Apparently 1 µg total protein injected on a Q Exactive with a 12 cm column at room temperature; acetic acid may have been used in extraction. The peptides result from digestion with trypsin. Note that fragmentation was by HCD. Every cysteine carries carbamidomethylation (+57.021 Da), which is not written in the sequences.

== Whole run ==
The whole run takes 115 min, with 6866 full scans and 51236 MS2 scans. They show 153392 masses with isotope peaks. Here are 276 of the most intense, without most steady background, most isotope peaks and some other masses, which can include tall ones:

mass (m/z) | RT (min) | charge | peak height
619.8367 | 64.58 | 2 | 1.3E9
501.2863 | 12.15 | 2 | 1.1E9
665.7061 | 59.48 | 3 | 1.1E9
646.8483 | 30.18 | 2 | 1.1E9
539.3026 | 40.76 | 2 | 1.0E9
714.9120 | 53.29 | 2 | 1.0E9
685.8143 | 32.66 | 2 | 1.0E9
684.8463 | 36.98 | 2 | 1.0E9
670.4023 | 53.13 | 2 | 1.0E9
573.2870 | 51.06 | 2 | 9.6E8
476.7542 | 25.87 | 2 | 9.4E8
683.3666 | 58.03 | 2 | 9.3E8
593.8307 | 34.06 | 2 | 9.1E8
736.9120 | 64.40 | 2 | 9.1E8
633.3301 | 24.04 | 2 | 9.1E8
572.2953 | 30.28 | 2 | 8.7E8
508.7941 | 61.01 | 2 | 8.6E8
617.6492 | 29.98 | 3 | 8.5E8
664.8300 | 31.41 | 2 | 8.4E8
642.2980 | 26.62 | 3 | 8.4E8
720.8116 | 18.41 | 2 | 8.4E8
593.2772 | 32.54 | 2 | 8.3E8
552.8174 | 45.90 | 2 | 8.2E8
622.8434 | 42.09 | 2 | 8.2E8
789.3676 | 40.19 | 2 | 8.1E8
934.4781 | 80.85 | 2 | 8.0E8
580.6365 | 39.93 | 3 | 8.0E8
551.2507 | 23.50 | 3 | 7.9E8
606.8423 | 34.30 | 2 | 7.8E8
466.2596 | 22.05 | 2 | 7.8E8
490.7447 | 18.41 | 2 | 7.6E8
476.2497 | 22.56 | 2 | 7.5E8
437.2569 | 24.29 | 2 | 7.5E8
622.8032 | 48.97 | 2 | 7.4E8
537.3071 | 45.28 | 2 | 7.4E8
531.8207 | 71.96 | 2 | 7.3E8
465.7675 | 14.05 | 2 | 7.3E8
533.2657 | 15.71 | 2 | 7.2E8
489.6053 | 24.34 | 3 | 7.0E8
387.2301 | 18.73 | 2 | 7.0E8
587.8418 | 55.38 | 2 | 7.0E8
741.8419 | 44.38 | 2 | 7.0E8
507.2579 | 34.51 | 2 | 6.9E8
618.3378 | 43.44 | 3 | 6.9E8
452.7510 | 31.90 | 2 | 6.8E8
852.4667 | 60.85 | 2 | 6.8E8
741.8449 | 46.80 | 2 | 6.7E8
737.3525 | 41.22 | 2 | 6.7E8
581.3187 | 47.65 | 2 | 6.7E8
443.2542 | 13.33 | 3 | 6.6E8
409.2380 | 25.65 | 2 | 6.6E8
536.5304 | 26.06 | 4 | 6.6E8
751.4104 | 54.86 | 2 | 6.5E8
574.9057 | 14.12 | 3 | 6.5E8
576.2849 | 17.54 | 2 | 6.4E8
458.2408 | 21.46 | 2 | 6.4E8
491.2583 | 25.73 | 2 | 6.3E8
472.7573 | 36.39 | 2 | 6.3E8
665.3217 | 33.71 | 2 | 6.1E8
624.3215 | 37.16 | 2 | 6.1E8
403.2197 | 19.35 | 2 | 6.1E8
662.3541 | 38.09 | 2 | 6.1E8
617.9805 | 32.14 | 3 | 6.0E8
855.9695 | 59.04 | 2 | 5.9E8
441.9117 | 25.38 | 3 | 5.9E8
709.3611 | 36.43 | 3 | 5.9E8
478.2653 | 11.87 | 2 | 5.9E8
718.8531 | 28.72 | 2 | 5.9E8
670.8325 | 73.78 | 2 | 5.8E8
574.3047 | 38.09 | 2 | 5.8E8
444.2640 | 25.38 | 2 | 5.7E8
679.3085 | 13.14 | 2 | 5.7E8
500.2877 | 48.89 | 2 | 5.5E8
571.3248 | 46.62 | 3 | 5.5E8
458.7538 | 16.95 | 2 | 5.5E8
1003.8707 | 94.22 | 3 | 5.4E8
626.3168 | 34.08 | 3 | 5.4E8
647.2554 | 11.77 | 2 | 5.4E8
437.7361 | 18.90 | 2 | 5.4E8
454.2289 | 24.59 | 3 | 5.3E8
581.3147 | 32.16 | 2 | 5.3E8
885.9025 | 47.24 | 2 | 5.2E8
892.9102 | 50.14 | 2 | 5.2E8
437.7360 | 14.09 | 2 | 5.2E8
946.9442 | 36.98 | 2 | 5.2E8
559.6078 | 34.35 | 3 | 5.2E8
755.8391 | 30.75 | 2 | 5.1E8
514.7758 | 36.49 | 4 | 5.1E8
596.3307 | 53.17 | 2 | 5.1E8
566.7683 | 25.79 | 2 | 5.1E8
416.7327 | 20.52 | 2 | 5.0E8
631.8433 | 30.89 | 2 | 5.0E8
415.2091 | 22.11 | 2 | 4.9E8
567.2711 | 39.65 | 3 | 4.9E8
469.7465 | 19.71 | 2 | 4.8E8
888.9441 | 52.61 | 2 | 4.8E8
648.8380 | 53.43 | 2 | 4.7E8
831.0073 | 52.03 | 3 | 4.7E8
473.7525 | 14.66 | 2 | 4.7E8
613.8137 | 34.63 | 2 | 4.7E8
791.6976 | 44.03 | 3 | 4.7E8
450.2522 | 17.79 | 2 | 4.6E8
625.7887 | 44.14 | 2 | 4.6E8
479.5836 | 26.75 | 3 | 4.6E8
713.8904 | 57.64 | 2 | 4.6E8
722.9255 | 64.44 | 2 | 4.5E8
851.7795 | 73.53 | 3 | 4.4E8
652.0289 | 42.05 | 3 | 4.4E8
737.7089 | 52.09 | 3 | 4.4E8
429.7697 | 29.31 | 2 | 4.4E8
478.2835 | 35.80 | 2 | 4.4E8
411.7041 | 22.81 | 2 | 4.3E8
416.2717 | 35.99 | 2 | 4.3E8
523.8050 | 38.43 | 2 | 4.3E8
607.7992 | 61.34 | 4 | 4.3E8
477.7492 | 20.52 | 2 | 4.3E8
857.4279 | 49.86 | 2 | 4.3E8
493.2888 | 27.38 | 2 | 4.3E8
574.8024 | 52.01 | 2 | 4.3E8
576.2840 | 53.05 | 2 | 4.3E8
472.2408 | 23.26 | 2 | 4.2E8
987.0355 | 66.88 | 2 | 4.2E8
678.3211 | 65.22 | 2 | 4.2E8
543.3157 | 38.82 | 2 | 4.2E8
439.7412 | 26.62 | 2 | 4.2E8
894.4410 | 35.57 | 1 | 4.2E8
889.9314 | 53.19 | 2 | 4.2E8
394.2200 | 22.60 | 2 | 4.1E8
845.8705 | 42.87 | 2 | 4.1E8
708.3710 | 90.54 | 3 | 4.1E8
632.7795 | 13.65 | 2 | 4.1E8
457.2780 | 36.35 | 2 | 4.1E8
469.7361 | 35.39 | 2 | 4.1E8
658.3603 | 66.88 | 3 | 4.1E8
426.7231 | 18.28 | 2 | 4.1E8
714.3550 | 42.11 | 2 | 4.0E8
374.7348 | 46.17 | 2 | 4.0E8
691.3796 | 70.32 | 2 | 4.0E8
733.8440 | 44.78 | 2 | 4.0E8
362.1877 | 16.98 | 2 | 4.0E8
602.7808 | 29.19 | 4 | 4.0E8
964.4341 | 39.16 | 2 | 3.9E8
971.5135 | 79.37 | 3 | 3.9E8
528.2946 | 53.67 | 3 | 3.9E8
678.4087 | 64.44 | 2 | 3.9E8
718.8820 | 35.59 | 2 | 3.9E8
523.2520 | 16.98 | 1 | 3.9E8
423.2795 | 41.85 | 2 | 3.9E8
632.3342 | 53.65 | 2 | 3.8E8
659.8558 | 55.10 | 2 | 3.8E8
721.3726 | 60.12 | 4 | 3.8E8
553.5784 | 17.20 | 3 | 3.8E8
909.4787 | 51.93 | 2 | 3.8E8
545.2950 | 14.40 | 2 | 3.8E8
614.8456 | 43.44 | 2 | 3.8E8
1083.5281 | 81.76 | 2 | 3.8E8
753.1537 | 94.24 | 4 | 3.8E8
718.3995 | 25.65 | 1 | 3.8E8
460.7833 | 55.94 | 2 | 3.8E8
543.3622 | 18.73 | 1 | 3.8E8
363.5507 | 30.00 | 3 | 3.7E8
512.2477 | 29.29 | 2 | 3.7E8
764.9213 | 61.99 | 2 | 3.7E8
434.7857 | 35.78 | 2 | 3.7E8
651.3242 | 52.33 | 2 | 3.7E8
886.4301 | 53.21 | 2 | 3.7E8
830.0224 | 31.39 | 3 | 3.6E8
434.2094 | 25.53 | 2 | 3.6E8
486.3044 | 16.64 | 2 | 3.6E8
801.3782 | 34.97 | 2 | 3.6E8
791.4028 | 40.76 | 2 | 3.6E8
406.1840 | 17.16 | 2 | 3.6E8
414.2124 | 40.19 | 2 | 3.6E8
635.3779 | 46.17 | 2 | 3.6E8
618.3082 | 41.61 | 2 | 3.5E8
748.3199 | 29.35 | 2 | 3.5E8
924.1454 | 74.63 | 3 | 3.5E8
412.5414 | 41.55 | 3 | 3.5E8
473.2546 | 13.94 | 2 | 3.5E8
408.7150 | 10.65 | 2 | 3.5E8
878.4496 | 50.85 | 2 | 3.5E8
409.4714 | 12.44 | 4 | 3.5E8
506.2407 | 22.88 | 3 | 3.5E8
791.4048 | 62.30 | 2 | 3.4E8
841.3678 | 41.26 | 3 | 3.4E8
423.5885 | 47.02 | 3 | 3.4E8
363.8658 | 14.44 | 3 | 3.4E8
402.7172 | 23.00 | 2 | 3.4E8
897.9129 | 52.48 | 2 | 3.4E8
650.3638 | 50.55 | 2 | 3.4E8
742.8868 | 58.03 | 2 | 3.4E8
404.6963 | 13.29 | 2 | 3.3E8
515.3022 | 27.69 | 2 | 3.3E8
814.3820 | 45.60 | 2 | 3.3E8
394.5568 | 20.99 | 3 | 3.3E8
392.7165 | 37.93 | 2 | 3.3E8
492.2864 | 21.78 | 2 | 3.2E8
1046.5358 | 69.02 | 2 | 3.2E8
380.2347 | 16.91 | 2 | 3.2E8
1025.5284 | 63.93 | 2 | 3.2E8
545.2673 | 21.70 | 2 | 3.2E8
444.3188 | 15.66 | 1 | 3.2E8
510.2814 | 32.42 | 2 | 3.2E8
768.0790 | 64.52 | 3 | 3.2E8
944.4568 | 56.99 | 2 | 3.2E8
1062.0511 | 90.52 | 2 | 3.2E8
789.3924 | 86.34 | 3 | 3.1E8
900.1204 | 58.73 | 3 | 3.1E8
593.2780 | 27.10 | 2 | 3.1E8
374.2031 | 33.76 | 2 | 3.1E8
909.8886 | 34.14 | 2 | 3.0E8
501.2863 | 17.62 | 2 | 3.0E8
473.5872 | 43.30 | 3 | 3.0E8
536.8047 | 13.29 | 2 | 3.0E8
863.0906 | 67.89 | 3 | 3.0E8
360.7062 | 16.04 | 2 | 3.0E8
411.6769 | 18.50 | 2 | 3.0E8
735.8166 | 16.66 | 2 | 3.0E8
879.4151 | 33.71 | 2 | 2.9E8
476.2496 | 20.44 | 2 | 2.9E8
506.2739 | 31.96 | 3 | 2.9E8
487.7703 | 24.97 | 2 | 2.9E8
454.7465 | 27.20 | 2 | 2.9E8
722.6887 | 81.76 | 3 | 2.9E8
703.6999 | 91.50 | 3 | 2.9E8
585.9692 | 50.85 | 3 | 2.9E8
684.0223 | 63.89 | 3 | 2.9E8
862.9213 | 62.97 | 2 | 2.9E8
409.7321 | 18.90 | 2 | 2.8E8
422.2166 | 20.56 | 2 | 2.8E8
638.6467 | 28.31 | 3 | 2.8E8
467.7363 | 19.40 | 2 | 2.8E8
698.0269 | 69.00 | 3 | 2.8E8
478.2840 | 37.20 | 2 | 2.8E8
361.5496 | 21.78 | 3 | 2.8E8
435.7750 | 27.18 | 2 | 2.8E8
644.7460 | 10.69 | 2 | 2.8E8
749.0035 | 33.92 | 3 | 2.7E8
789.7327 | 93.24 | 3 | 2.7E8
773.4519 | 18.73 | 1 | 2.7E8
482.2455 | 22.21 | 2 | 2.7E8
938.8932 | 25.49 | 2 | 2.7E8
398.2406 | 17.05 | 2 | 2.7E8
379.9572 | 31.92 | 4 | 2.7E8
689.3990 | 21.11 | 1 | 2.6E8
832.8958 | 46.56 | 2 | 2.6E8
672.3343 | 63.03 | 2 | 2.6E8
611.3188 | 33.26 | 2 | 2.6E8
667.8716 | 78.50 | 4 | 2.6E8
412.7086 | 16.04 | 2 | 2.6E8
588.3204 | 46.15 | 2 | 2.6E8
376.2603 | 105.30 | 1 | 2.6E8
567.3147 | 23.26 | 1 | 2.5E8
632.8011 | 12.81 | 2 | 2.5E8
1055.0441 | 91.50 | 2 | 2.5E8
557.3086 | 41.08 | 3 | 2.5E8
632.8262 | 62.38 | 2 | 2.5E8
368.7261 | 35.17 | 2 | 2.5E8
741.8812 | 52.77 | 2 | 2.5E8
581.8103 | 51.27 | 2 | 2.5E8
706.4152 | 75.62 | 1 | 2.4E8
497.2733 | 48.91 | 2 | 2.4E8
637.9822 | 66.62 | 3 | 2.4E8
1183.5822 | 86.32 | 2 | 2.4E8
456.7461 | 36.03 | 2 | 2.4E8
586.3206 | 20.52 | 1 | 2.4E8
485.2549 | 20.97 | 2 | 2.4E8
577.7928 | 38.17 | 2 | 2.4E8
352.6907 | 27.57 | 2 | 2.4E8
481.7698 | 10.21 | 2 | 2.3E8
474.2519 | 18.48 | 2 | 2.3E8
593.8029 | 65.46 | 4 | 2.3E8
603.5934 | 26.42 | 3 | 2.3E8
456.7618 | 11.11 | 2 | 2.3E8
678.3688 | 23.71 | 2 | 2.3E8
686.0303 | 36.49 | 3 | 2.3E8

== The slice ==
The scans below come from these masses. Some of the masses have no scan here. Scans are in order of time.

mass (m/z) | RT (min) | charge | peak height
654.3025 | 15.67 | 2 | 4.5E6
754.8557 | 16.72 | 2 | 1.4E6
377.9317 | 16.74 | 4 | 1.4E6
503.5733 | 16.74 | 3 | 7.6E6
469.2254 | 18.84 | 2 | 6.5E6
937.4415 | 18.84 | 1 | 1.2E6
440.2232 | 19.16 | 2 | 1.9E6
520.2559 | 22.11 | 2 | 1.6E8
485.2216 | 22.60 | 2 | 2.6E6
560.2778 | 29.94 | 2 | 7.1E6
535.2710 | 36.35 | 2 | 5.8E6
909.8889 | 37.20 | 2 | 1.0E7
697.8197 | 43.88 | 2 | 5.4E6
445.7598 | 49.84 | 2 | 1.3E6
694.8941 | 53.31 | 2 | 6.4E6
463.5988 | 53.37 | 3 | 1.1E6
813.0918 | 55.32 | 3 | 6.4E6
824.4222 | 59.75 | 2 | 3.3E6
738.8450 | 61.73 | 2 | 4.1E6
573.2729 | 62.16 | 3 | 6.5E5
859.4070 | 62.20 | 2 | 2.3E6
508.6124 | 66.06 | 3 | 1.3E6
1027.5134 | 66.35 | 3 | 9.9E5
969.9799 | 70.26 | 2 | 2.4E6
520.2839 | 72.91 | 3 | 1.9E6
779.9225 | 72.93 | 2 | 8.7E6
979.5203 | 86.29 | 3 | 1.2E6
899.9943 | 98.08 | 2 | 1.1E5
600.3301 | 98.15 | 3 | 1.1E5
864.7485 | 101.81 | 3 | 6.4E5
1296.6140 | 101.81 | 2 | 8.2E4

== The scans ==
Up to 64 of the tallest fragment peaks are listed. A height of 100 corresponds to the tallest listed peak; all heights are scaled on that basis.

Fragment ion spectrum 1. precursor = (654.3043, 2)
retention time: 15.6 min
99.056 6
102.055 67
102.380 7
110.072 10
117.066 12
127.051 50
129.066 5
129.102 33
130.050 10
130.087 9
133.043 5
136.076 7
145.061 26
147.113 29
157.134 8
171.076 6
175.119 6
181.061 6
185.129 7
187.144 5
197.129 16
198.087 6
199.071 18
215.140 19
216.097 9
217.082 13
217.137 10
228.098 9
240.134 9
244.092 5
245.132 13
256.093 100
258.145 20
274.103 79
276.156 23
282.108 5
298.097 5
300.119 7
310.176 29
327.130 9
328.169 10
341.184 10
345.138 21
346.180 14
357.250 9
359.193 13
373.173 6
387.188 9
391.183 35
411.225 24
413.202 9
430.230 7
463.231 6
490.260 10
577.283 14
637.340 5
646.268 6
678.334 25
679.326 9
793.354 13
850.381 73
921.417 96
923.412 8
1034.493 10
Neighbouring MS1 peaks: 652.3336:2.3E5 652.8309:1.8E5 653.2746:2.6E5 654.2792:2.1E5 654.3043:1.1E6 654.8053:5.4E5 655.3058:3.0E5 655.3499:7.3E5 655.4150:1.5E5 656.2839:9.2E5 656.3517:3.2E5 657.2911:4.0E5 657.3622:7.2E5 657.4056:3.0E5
Best hit: GSEIAGDTSVDEK
How sure: 99%
Explained peaks:
b3-H2O: 256.093
y9: 921.417
b3: 274.103
y8: 850.381
immonium E: 102.055
b2-H2O: 127.051
y3: 391.183
y1-H2O: 129.102
y1: 147.113
b2: 145.061
y6: 678.334
y2: 276.156
internal AGDT: 345.138
y2-H2O: 258.145
internal SE-H2O: 199.071
y5: 577.283
internal SE: 217.082
a4: 359.193
y7: 793.354
a2: 117.066
y10: 1034.493
y1-NH3: 130.087
b4: 387.188
internal IA-CO: 157.134
internal IA: 185.129
y3-H2O: 373.173
internal AG: 129.066
internal AGD: 244.092

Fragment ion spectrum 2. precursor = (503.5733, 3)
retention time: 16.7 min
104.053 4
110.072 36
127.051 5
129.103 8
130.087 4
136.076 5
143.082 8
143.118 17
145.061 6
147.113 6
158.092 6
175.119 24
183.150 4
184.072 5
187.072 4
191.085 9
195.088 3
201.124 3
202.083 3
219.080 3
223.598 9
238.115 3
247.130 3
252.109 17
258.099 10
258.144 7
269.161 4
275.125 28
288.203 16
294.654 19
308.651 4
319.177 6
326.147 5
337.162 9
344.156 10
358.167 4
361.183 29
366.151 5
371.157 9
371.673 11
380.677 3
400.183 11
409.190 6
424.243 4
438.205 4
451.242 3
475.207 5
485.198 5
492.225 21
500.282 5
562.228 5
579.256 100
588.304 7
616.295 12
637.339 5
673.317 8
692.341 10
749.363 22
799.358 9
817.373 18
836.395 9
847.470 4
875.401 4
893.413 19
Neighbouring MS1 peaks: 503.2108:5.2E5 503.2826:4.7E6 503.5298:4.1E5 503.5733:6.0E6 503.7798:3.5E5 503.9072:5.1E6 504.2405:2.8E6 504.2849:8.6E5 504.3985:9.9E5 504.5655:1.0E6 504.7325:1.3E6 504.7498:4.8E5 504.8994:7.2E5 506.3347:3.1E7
Best hit: HHNGGIGSGISMGER
How sure: 99%
Explained peaks:
y5: 579.256
immonium H: 110.072
y3: 361.183
b2: 275.125
y1: 175.119
y7: 749.363
y4: 492.225
y9: 893.413
b9: 817.373
b5^2: 252.109
b6: 616.295
b9-H2O^2: 400.183
b8-H2O^2: 371.673
y6: 692.341
y3-NH3: 344.156
y8: 836.395
b7^2: 337.162
b4^2: 223.598
b3-H2O: 371.157
b9-H2O: 799.358
internal SM-CO: 191.085
b7: 673.317
internal IGS: 258.144
a6: 588.304
y1-NH3: 158.092
b9^2: 409.190
internal GS: 145.061
internal HNGG: 366.151
y5-NH3: 562.228
internal GS-H2O: 127.051
b5-H2O: 485.198
internal GSG-H2O: 184.072
internal GE: 187.072
b6^2: 308.651
y9-H2O: 875.401
y9-H2O^2: 438.205
immonium M: 104.053
internal GSG: 202.083
b3^2: 195.088
internal SM: 219.080
internal IS: 201.124
a2: 247.130
b8^2: 380.677

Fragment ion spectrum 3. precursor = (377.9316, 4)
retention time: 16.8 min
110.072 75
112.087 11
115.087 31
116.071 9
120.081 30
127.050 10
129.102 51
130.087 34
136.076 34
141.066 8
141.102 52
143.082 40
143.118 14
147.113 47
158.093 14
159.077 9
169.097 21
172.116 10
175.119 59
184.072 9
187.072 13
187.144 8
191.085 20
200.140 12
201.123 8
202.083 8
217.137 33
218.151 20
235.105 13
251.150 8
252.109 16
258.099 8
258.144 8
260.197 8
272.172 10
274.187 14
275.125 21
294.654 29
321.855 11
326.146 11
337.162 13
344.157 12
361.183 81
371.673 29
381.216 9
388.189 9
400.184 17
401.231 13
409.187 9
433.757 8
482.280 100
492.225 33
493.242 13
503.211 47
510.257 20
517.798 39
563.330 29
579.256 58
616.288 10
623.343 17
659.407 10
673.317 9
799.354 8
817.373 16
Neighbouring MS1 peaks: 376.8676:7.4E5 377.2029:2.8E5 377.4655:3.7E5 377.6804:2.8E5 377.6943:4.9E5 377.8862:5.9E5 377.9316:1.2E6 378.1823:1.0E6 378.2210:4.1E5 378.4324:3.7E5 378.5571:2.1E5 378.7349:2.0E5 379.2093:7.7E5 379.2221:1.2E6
Same neutral mass as scan 2, at another charge and at about the same time. Recurring here: that scan's b7, b7^2, b9, b9^2, y1, y3, y4 and y5.
Best hit: HHNGGIGSGISMGER
How sure: 99%
Explained peaks:
y3: 361.183
immonium H: 110.072
y1: 175.119
y5: 579.256
b5: 503.211
y4: 492.225
b8-H2O^2: 371.673
b2: 275.125
b9-H2O^2: 400.184
b9: 817.373
b5^2: 252.109
y1-NH3: 158.093
b7^2: 337.162
y3-NH3: 344.157
immonium R-NH3: 112.087
internal GSG-H2O: 184.072
b9^2: 409.187
b7: 673.317
b9-H2O: 799.354
internal GSG: 202.083
internal IGS: 258.144

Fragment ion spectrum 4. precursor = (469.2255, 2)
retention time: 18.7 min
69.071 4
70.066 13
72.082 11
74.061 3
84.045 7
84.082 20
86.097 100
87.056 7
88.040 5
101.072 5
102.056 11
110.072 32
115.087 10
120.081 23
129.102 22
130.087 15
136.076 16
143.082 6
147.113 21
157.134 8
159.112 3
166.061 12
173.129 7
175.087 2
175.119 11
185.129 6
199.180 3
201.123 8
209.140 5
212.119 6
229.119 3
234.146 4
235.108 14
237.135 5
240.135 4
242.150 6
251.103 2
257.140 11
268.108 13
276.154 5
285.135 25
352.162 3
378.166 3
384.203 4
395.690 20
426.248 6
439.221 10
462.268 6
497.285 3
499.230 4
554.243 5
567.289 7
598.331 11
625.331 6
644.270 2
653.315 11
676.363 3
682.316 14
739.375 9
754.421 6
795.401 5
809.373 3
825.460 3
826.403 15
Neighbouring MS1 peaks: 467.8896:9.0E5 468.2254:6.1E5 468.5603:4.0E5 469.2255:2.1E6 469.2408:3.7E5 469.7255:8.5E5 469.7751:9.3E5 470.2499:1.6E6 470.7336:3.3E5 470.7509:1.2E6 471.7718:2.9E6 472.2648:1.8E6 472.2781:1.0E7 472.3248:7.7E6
Best hit: FHVDYEK
How sure: 99%
Explained peaks:
immonium H: 110.072
b2: 285.135
immonium F: 120.081
y1-H2O: 129.102
y1: 147.113
immonium K-NH3: 84.082
y6^2: 395.690
immonium Y: 136.076
y1-NH3: 130.087
immonium V: 72.082
y5: 653.315
a2: 257.140
immonium E: 102.056
y3: 439.221
immonium E-H2O: 84.045
immonium D: 88.040
y2: 276.154
y4: 554.243
b4: 499.230
b3: 384.203
internal HVD: 352.162
internal VDY: 378.166

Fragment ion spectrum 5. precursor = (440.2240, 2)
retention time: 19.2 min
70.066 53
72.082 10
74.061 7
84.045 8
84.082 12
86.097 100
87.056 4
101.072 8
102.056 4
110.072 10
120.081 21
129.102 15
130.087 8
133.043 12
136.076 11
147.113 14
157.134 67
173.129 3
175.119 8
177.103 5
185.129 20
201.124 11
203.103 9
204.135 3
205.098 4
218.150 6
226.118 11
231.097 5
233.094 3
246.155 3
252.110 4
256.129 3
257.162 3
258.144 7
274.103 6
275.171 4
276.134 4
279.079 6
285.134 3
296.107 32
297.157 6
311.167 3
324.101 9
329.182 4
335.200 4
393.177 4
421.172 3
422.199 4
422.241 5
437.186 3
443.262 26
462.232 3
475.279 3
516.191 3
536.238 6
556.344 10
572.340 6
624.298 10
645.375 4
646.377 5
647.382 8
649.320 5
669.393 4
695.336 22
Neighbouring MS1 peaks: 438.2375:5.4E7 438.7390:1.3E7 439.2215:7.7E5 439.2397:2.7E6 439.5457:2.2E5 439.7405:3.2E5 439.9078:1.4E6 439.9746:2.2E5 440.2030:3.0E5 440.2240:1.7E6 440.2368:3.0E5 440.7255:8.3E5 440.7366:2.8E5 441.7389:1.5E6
Best hit: CYLPQAK
How sure: 95%
Explained peaks:
immonium L/I: 86.097
immonium P: 70.066
a2: 296.107
y4: 443.262
y1-H2O: 129.102
y1: 147.113
a1: 133.043
immonium K-NH3: 84.082
y2-NH3: 201.124
immonium Y: 136.076
internal PQ: 226.118
y5: 556.344
b2: 324.101
y1-NH3: 130.087
immonium Q-NH3: 84.045
immonium Q: 101.072
y2: 218.150
internal PQA: 297.157
y3-NH3: 329.182
b3: 437.186

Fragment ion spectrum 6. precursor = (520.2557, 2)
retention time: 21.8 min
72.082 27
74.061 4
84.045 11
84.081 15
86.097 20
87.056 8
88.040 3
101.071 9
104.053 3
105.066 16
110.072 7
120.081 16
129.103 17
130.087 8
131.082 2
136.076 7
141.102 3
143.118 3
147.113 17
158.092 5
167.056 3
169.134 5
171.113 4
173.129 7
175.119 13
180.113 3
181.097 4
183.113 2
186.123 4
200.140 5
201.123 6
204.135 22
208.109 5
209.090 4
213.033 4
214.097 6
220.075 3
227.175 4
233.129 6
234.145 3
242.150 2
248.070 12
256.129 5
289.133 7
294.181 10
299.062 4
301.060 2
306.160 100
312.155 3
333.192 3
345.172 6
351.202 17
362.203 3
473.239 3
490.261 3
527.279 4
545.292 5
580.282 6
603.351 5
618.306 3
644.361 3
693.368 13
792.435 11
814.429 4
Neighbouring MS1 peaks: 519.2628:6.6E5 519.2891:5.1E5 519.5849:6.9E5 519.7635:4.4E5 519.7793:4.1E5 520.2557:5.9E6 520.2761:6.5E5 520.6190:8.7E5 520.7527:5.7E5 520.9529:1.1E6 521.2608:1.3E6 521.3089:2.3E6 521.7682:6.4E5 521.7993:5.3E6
Best hit: SCVLNQYR
How sure: 99%
Explained peaks:
immonium V: 72.082
immonium L/I: 86.097
y1: 175.119
y5: 693.368
b2: 248.070
immonium Q-NH3: 84.045
y6: 792.435
immonium Q: 101.071
immonium N: 87.056
immonium Y: 136.076
y4: 580.282
y1-NH3: 158.092
a2: 220.075

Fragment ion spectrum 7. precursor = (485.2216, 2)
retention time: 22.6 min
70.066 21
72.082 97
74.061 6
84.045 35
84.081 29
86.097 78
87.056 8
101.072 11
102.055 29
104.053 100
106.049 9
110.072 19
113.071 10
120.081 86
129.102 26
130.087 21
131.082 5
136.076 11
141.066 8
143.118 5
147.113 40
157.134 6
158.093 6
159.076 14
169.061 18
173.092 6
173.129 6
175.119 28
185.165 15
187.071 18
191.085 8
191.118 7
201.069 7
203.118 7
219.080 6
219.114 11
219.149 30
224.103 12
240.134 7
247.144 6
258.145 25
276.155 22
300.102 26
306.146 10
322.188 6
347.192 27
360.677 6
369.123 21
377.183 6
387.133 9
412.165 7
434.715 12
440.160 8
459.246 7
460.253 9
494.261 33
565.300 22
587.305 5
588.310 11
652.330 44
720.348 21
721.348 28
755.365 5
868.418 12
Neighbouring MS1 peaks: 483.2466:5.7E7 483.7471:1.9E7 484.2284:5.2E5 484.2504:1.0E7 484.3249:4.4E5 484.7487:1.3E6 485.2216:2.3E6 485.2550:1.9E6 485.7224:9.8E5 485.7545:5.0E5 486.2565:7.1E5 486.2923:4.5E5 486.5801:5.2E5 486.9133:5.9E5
Best hit: EGMSAFAEK
How sure: 99%
Explained peaks:
immonium M: 104.053
immonium F: 120.081
y6: 652.330
y1: 147.113
immonium E-H2O: 84.045
y4: 494.261
a1: 102.055
immonium K-NH3: 84.081
y3: 347.192
b3-H2O: 300.102
y1-H2O: 129.102
y2-H2O: 258.145
y5: 565.300
y2: 276.155
y1-NH3: 130.087
b2: 187.071
b2-H2O: 169.061
a2: 159.076
internal AF: 219.114
internal SAF: 306.146
b4-H2O: 387.133
internal MS-CO: 191.085
internal MS-H2O: 201.069
internal AF-CO: 191.118
internal MS: 219.080
internal SAFA: 377.183

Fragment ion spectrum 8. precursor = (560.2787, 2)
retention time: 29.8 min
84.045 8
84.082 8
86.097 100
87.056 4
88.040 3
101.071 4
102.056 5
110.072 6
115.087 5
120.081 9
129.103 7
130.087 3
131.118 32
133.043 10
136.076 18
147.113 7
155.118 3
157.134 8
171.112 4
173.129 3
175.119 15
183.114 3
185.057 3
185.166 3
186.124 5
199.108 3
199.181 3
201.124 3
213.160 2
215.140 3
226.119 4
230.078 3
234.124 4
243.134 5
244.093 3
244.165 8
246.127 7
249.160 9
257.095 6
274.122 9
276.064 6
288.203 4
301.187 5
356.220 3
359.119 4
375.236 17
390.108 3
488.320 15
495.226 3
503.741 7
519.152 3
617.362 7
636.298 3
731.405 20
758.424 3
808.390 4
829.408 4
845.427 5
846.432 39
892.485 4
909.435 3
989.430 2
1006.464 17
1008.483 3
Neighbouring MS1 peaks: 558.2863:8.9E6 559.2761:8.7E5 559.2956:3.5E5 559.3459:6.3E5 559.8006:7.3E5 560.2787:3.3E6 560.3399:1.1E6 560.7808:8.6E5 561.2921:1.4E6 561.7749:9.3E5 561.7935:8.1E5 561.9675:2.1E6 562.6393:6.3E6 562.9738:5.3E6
Best hit: LCDNEISLR
How sure: 99%
Explained peaks:
immonium L/I: 86.097
y7: 846.432
y6: 731.405
y8: 1006.464
y3: 375.236
y1: 175.119
y4: 488.320
immonium C(cam): 133.043
b2: 274.122
immonium E-H2O: 84.045
y5: 617.362
a2: 246.127
y8^2: 503.741
internal CD: 276.064
immonium E: 102.056
internal EI: 243.134
y7-NH3: 829.408
internal DNE: 359.119
immonium N: 87.056
y2: 288.203
internal IS-CO: 173.129
internal EI-CO: 215.140
internal CDNE: 519.152
internal NE: 244.093
internal IS: 201.124
internal CDN: 390.108
immonium D: 88.040
internal DN: 230.078
y8-NH3^2: 495.226
internal IS-H2O: 183.114
y8-NH3: 989.430

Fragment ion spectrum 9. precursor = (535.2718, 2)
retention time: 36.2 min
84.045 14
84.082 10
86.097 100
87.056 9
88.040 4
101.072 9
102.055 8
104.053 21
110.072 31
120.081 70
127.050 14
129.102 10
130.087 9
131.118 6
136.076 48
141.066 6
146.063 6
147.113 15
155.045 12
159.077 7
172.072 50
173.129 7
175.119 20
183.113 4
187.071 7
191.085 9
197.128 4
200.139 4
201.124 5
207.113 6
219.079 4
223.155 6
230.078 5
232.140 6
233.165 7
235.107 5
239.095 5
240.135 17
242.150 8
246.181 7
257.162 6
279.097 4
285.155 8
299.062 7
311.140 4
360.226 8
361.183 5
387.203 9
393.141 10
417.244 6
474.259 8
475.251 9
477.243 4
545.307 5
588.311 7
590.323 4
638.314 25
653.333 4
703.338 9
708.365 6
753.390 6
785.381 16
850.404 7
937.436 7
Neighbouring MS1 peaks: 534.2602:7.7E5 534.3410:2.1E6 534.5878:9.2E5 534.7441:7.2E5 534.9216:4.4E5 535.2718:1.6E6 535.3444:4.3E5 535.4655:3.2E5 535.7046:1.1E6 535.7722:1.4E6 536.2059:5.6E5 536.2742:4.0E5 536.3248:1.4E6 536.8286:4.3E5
Best hit: GNLFYDNVK
How sure: 99%
Explained peaks:
immonium L/I: 86.097
immonium F: 120.081
b2: 172.072
immonium Y: 136.076
y5: 638.314
y6: 785.381
y1: 147.113
b2-NH3: 155.045
internal YDN: 393.141
immonium K-NH3: 84.082
y1-H2O: 129.102
immonium N: 87.056
y1-NH3: 130.087
y4: 475.251
b3: 285.155
y3: 360.226
y2: 246.181
a3: 257.162
internal DN: 230.078
immonium D: 88.040
internal YD: 279.097
internal FY: 311.140

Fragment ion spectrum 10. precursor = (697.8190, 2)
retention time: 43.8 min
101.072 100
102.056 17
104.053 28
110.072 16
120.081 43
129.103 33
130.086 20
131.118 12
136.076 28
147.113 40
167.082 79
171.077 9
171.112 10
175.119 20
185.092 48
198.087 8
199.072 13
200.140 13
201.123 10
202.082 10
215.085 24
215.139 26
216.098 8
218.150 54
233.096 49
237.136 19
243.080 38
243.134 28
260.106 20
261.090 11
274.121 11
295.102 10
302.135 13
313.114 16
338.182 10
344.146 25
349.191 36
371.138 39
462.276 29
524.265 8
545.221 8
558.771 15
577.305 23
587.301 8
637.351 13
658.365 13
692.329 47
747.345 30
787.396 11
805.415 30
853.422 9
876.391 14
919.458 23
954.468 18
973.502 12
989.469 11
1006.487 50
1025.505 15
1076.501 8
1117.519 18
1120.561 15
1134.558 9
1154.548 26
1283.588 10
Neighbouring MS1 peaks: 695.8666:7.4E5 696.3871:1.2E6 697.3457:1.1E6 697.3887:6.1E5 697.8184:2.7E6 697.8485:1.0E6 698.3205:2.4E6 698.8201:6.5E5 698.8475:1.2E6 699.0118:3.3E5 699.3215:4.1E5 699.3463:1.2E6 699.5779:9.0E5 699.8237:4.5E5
Best hit: EMQSNLDDLMAK
How sure: 99%
Explained peaks:
immonium Q: 101.072
y2: 218.150
y9: 1006.487
a2: 233.096
y6: 692.329
y1: 147.113
b3-H2O: 371.138
b2-H2O: 243.080
y3: 349.191
y1-H2O: 129.103
y7: 805.415
y4: 462.276
immonium M: 104.053
internal LDD: 344.146
y5: 577.305
y8: 919.458
y1-NH3: 130.086
internal MQ: 260.106
y10-NH3: 1117.519
a1: 102.056
y10-H2O^2: 558.771
y2-H2O: 200.140
y7-H2O: 787.396
b2: 261.090
y9-NH3: 989.469
y2-NH3: 201.123
internal SN: 202.082
y10: 1134.558
internal QS-H2O: 198.087
internal QS: 216.098

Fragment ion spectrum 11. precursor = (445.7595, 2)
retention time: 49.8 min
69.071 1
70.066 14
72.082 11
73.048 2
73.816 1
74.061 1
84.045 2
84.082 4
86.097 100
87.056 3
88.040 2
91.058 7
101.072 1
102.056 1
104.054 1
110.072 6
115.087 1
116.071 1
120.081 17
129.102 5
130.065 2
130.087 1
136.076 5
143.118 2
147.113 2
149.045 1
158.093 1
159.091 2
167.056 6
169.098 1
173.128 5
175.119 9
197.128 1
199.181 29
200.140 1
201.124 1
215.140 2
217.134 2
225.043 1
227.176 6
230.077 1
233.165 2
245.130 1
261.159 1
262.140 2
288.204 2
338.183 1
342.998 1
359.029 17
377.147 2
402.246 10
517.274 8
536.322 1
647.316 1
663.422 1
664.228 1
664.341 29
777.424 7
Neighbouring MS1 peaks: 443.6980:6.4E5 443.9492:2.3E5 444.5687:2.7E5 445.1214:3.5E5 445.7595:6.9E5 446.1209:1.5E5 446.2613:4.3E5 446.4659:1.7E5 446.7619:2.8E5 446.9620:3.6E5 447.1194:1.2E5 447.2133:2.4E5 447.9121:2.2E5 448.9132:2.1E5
Best hit: LLFDNLR
How sure: 99%
Explained peaks:
immonium L/I: 86.097
a2: 199.181
y5: 664.341
immonium F: 120.081
y3: 402.246
y1: 175.119
y4: 517.274
y6: 777.424
b2: 227.176
immonium N: 87.056
immonium D: 88.040
y2: 288.204
internal FDN: 377.147
internal LF-CO: 233.165
y5-NH3: 647.316
internal LF: 261.159
y1-NH3: 158.093
internal DN: 230.077

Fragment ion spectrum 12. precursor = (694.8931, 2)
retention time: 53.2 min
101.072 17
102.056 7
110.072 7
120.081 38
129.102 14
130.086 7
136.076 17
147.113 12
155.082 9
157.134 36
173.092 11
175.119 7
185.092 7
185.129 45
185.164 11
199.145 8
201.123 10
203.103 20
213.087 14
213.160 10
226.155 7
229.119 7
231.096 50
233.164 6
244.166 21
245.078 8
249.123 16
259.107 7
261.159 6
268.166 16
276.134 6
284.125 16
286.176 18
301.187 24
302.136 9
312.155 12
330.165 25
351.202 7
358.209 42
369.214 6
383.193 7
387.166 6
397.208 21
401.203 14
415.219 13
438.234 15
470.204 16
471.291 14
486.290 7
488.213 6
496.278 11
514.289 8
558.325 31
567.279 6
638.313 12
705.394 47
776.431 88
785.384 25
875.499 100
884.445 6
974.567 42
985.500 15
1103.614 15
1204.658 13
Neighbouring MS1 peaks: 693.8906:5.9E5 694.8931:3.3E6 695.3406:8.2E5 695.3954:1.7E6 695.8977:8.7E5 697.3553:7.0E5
Best hit: LATEVVAFSLGGPK
How sure: 99%
Explained peaks:
y9: 875.499
y8: 776.431
internal TE: 231.096
y7: 705.394
b2: 185.129
y10: 974.567
y4: 358.209
immonium F: 120.081
a2: 157.134
y6: 558.325
internal TEV: 330.165
y3: 301.187
b4-H2O: 397.208
y2: 244.166
internal TE-CO: 203.103
b3: 286.176
internal ATE-H2O: 284.125
b3-H2O: 268.166
y11: 1103.614
internal TE-H2O: 213.087
y1-H2O: 129.102
internal ATEV: 401.203
y5: 471.291
b4: 415.219
y12: 1204.658
internal TEV-H2O: 312.155
y1: 147.113
b5-H2O: 496.278
internal AT: 173.092
internal SL: 201.123
internal ATE: 302.136
internal GP: 155.082
b5: 514.289
internal VV: 199.145
immonium E: 102.056
y2-H2O: 226.155
internal EV: 229.119
y1-NH3: 130.086
a5: 486.290

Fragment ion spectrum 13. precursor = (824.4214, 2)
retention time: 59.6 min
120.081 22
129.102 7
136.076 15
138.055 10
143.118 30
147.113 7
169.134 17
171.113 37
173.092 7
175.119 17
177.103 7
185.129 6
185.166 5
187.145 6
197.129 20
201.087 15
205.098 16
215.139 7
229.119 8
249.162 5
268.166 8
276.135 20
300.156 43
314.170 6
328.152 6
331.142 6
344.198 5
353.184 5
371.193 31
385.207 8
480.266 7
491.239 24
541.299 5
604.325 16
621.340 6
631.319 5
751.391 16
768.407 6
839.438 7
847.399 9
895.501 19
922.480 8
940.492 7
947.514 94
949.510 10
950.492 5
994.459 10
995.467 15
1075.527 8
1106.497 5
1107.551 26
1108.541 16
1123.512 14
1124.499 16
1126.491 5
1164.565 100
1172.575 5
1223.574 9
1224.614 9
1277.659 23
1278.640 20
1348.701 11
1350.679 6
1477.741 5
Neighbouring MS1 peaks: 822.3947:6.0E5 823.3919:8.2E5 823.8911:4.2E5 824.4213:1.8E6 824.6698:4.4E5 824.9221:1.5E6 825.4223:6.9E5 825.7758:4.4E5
Best hit: AVEALGCPVFLGGMAR
How sure: 99%
Explained peaks:
y11: 1164.565
y9: 947.514
b3: 300.156
b2: 171.113
b4: 371.193
a2: 143.118
y10: 1107.551
y5: 491.239
y12: 1277.659
immonium F: 120.081
internal PV: 197.129
y1: 175.119
internal PV-CO: 169.134
y7: 751.391
y6: 604.325
internal EA: 201.087
internal VE: 229.119
internal EA-CO: 173.092
internal AL: 185.129
internal LGC: 331.142
internal EAL: 314.170
internal PVF: 344.198
b6: 541.299
y14: 1477.741
b4-H2O: 353.184

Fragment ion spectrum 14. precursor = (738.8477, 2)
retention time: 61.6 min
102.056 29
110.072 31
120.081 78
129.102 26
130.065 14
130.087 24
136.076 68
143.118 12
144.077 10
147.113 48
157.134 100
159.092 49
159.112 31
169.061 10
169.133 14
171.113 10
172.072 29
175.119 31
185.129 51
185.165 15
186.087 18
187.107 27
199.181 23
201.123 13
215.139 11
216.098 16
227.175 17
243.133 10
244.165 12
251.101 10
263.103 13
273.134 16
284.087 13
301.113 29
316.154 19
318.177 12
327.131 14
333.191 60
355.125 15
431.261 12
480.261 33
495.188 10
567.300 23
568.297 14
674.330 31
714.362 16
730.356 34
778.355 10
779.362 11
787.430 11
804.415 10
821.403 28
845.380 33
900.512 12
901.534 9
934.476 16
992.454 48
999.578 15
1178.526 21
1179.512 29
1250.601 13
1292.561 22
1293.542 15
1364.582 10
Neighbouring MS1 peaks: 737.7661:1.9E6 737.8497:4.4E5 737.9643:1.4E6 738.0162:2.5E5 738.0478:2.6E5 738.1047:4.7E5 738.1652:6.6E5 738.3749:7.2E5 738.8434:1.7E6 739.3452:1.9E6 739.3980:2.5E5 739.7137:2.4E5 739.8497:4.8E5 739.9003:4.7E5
Best hit: LANGEFDYSFWK
How sure: 99%
Explained peaks:
a2: 157.134
immonium F: 120.081
immonium Y: 136.076
y2: 333.191
b2: 185.129
immonium W: 159.092
y7: 992.454
y1: 147.113
y5: 730.356
y3: 480.261
y6: 845.380
internal NGE: 301.113
immonium E: 102.056
internal NG: 172.072
y1-H2O: 129.102
y1-NH3: 130.087
y4: 567.300
y10: 1292.561
y9: 1178.526
internal AN: 186.087
internal FD: 263.103
internal NG-CO: 144.077
internal YS: 251.101

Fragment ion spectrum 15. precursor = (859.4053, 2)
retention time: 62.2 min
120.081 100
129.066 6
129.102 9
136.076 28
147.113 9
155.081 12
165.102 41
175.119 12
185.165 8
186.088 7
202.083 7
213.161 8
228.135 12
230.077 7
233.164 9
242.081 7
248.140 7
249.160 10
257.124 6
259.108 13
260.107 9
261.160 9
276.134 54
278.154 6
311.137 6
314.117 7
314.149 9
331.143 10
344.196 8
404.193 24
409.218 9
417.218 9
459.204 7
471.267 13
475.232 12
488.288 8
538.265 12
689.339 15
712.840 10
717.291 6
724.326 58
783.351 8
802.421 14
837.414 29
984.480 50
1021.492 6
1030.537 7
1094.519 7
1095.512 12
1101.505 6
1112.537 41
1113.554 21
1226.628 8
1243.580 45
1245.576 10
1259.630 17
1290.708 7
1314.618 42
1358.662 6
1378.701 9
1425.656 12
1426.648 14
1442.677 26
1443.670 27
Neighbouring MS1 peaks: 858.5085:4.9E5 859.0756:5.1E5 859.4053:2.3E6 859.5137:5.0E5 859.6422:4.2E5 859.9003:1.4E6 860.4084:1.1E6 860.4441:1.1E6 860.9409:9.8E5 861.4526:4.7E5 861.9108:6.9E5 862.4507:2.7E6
Best hit: FQQAMQFIGEEFSR
How sure: 99%
Explained peaks:
immonium F: 120.081
y6: 724.326
b2: 276.134
y8: 984.480
y10: 1243.580
y11: 1314.618
y9: 1112.537
y7: 837.414
y12 iso1: 1443.670
y12: 1442.677
b3: 404.193
y12-NH3 iso1: 1426.648
b2-NH3: 259.108
y1: 175.119
y9-NH3: 1095.512
y4: 538.265
b4: 475.232
y12-NH3: 1425.656
internal QAM: 331.143
y12-H2O^2: 712.840
y3: 409.218
internal FI: 261.160
internal FI-CO: 233.164
internal MQ: 260.107
internal QQAM: 459.204
y9-H2O: 1094.519
a2: 248.140
internal QQ: 257.124

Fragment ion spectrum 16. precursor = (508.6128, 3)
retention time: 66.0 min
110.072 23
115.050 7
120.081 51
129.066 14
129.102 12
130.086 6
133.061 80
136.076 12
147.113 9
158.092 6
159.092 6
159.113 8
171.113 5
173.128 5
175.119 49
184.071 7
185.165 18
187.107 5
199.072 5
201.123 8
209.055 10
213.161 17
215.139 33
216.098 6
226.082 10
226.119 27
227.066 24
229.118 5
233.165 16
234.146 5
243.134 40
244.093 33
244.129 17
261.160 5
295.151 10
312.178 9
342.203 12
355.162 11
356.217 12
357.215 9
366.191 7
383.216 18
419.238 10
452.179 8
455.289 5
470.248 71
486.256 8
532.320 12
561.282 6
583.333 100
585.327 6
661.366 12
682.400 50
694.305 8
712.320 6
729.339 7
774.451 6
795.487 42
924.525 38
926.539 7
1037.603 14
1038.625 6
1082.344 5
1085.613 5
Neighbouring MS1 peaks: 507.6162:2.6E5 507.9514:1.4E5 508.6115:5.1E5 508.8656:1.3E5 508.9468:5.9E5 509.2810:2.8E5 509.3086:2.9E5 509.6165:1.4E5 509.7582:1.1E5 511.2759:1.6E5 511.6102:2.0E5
Best hit: DQGSVLELVLSAHR
How sure: 99%
Explained peaks:
y5: 583.333
y4: 470.248
y6: 682.400
y1: 175.119
y7: 795.487
internal LE: 243.134
y8: 924.525
b2: 244.093
internal LE-CO: 215.139
internal GSV-H2O: 226.119
b2-NH3: 227.066
immonium H: 110.072
internal VL-CO: 185.165
y3: 383.216
internal VL: 213.161
internal GSV: 244.129
y9: 1037.603
internal VLE: 342.203
internal LEL: 356.217
y2-NH3: 295.151
b2-H2O: 226.082
internal GSVL: 357.215
y2: 312.178
internal SV-CO: 159.113
internal LS: 201.123
b7: 729.339
y3-NH3: 366.191
y1-NH3: 158.092
b7-NH3: 712.320
a2: 216.098
internal LS-CO: 173.128
internal VLEL: 455.289
internal SV: 187.107

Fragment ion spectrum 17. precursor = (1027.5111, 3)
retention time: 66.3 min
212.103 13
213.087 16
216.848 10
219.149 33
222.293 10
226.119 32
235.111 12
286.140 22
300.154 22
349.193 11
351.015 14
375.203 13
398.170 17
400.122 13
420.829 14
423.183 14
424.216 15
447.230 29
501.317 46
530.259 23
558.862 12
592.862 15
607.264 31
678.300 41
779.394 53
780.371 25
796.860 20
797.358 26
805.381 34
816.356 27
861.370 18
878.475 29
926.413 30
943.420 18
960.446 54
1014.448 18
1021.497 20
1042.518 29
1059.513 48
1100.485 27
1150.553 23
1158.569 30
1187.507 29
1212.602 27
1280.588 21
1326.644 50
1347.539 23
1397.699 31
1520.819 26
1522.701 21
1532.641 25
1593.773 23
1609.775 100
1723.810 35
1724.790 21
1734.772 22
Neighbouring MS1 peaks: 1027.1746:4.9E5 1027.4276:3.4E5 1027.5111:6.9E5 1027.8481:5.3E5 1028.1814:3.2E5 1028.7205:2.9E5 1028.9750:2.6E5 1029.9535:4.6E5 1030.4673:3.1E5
Best hit: FVAQNGEDVVVVVNPDANGNYVYDNVLR with an M+1 precursor
How sure: 85%
Alternatives: FVAQNGEDVVVVVN(deam)PDANGNYVYDNVLR (5%)
Explained peaks (top candidate):
y14: 1609.775
b9: 960.446
y6: 779.394
y11: 1326.644
b10: 1059.513
y4: 501.317
y15: 1723.810
y14^2: 805.381
a2: 219.149
y12: 1397.699
b11: 1158.569
y7: 878.475
y10: 1212.602
y14-NH3^2 iso1: 797.358
p-NH3^3: 1021.497
y14-NH3^2: 796.860
b9-NH3: 943.420
b8: 861.370
internal NPDA: 398.170
internal PD: 213.087
internal NP: 212.103

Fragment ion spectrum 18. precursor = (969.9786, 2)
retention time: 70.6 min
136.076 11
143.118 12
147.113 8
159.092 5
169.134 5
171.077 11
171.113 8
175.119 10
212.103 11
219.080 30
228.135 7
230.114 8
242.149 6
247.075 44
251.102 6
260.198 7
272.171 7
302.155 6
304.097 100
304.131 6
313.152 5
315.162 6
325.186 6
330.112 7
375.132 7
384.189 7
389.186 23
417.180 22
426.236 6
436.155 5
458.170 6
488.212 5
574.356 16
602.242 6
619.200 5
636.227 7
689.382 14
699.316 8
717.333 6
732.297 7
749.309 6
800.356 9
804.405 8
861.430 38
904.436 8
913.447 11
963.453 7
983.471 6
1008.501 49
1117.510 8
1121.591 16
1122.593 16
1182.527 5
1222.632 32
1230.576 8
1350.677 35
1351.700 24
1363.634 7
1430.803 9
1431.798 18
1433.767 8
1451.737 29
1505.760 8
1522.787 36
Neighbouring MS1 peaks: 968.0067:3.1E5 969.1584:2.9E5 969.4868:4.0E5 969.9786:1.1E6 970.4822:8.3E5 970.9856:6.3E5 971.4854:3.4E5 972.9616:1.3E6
Best hit: DMGIATGATIFGDDSNLIK
How sure: 99%
Explained peaks:
b3: 304.097
y9: 1008.501
b2: 247.075
y8: 861.430
y15: 1522.787
y13: 1350.677
y11: 1222.632
a2: 219.080
y14: 1451.737
a4: 389.186
b4: 417.180
y10 iso1: 1122.593
y10: 1121.591
y5: 574.356
y6: 689.382
internal GI-CO: 143.118
b10-H2O: 913.447
internal ATG-H2O: 212.103
b9-H2O: 800.356
y1: 147.113
internal ATG: 230.114
b8-H2O: 699.316
y15-NH3: 1505.760
internal GI: 171.113
y7: 804.405
internal NL: 228.135
y2: 260.198
internal MGI: 302.155
b8: 717.333
internal GIA: 242.149
b5: 488.212

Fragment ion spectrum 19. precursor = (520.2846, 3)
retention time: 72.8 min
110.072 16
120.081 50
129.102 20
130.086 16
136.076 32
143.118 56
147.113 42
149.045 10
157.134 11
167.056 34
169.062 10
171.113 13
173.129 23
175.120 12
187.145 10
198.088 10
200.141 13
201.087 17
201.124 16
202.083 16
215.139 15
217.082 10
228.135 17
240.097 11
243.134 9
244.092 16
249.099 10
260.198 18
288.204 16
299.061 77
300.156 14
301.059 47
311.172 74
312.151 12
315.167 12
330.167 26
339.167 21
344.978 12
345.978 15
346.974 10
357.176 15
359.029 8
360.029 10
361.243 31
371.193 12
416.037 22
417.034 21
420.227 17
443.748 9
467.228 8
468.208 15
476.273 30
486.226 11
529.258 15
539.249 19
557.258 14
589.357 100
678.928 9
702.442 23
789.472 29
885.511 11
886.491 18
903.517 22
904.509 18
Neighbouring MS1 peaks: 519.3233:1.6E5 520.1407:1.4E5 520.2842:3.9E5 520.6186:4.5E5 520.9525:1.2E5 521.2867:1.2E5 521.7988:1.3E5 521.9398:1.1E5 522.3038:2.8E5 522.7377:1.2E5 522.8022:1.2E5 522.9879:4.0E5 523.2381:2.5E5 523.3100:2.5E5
Best hit: EGGIEAVNSILDTIK
How sure: 99%
Explained peaks:
y5: 589.357
y1: 147.113
y3: 361.243
y4: 476.273
y7: 789.472
internal LDT: 330.167
y6: 702.442
y8: 903.517
b4-H2O: 339.167
y1-H2O: 129.102
b6-H2O: 539.249
y8-NH3: 886.491
y2: 260.198
internal GGI: 228.135
b3: 244.092
y1-NH3: 130.086
b5-H2O: 468.208
b4: 357.176
internal GIE: 300.156
b6: 557.258
internal GIEA: 371.193
internal NSI: 315.167
y8-H2O: 885.511
b2-H2O: 169.062
y8-NH3^2: 443.748

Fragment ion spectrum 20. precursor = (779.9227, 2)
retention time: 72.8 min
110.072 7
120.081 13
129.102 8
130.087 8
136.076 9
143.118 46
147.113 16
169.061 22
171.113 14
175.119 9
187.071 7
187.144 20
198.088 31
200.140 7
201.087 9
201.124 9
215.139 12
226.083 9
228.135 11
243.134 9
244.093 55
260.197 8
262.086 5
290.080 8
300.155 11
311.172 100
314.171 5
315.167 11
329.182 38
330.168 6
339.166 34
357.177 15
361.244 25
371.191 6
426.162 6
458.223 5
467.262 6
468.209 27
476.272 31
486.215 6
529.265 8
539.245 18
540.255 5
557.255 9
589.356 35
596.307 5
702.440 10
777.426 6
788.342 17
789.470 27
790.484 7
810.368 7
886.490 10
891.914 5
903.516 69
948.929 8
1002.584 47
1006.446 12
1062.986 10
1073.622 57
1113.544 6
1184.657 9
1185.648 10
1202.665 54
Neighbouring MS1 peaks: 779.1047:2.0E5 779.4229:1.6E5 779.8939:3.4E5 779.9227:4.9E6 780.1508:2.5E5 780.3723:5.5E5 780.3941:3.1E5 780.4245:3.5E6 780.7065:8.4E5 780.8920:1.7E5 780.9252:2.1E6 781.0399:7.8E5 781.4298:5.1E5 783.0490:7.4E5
Same neutral mass as scan 19, in a different charge state and at about the same time. The peaks in common include that scan's y1, y2, y3, y4, y5, y6, y7 and y8.
Best hit: EGGIEAVNSILDTIK
How sure: 99%
Explained peaks:
y8: 903.516
y10: 1073.622
b3: 244.093
y11: 1202.665
y9: 1002.584
internal GI-CO: 143.118
a4: 329.182
y5: 589.356
b4-H2O: 339.166
y4: 476.272
y7: 789.470
b5-H2O: 468.209
y3: 361.244
b2-H2O: 169.061
internal TI-CO: 187.144
b6-H2O: 539.245
y1: 147.113
b4: 357.177
internal GI: 171.113
internal TI: 215.139
internal NSI: 315.167
internal GIE: 300.155
internal GGI: 228.135
y11-NH3: 1185.648
y6: 702.440
y8-NH3: 886.490
b6: 557.255
internal IE: 243.134
b3-H2O: 226.083
internal SI: 201.124
y11-H2O: 1184.657
internal EA: 201.087
y2: 260.197
y1-H2O: 129.102
a6: 529.265
y1-NH3: 130.087
b2: 187.071
internal GIEA: 371.191
b5: 486.215
internal LDT: 330.168
internal IEA: 314.171
a5: 458.223

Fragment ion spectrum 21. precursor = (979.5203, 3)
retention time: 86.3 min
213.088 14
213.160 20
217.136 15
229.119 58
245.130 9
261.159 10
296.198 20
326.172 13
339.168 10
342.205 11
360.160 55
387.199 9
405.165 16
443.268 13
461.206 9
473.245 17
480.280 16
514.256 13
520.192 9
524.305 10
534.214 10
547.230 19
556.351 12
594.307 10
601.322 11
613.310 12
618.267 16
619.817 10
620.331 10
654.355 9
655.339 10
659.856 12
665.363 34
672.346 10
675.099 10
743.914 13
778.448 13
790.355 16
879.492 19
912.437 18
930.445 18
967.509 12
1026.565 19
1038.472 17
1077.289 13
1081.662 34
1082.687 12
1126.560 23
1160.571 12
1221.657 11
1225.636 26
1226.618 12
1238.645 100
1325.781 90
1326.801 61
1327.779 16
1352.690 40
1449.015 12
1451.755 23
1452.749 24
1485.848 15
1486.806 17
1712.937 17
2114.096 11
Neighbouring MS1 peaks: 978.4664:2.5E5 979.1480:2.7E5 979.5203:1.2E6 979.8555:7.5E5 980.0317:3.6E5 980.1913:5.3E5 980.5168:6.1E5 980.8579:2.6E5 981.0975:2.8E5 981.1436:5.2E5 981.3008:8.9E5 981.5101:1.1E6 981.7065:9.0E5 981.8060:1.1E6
Best hit: LVESATAEEPVVFIVNPDFTLGQFSVK
How sure: 99%
Explained peaks:
y11: 1238.645
y12: 1352.690
y6: 665.363
b12: 1225.636
y13 iso1: 1452.749
y13: 1451.755
b11: 1126.560
b2: 213.160
internal PVV: 296.198
y9: 1026.565
y8: 879.492
b9: 930.445
b9-H2O: 912.437
y4: 480.280
internal EPV: 326.172
internal PVVF: 443.268
y7: 778.448
internal PVVFI: 556.351
b6: 601.322
b3: 342.205
internal PDFT: 461.206

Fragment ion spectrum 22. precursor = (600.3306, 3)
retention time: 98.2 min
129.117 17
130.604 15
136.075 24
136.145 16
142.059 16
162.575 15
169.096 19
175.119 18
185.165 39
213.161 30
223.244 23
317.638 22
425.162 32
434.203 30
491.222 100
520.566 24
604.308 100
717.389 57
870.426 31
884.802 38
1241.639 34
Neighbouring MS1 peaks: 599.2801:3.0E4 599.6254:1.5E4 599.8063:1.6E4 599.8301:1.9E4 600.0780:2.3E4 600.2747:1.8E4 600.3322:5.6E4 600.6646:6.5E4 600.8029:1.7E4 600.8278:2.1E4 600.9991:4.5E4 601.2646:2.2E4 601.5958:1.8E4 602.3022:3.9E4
Best hit: VLTPAEIMNIILGGSDR
How sure: 90%
Explained peaks:
y5: 491.222
y6: 604.308
y7: 717.389
a2: 185.165
b2: 213.161
y4: 434.203
internal PA: 169.096
y1: 175.119

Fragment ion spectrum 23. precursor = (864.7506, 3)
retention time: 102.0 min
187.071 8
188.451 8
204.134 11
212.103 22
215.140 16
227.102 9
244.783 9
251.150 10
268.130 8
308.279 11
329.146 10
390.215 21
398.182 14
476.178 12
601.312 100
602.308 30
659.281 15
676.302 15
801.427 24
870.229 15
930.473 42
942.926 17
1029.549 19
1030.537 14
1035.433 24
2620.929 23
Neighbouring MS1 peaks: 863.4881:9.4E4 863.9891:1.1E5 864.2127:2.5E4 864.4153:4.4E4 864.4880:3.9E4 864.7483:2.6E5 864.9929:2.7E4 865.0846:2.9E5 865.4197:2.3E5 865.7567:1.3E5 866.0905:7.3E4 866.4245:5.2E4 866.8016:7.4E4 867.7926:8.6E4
Best hit: PESTNFTEEITQWVESLPNWGK
How sure: 90%
Explained peaks:
y5: 601.312
y8: 930.473
b9: 1035.433
y7: 801.427
internal PN: 212.103
y3: 390.215
y9: 1029.549
internal IT: 215.140
b6: 676.302
internal PNW: 398.182
y2: 204.134
b2: 227.102

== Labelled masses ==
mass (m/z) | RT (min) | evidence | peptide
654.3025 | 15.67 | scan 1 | GSEIAGDTSVDEK
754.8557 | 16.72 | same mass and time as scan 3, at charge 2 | HHNGGIGSGISMGER
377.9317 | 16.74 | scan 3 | HHNGGIGSGISMGER
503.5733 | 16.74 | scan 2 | HHNGGIGSGISMGER
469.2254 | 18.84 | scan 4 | FHVDYEK
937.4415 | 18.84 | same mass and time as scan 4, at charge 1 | FHVDYEK
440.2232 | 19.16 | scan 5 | CYLPQAK
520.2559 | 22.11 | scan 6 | SCVLNQYR
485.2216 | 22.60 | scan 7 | EGMSAFAEK
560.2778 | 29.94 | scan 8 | LCDNEISLR
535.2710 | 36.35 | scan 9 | GNLFYDNVK
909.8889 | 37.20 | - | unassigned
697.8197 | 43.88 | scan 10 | EMQSNLDDLMAK
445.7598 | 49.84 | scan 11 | LLFDNLR
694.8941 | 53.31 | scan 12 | LATEVVAFSLGGPK
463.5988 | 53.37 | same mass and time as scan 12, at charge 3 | LATEVVAFSLGGPK
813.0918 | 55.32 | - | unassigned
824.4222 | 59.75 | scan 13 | AVEALGCPVFLGGMAR
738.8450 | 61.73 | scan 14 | LANGEFDYSFWK
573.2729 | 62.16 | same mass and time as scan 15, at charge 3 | FQQAMQFIGEEFSR
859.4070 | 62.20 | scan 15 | FQQAMQFIGEEFSR
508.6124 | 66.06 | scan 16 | DQGSVLELVLSAHR
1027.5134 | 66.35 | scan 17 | FVAQNGEDVVVVVNPDANGNYVYDNVLR with an M+1 precursor
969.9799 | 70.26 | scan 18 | DMGIATGATIFGDDSNLIK
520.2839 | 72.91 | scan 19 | EGGIEAVNSILDTIK
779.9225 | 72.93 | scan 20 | EGGIEAVNSILDTIK
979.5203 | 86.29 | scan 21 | LVESATAEEPVVFIVNPDFTLGQFSVK
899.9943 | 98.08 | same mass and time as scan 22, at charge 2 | VLTPAEIMNIILGGSDR
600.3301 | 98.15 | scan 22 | VLTPAEIMNIILGGSDR
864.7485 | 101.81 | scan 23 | PESTNFTEEITQWVESLPNWGK
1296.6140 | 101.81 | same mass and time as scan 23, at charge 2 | PESTNFTEEITQWVESLPNWGK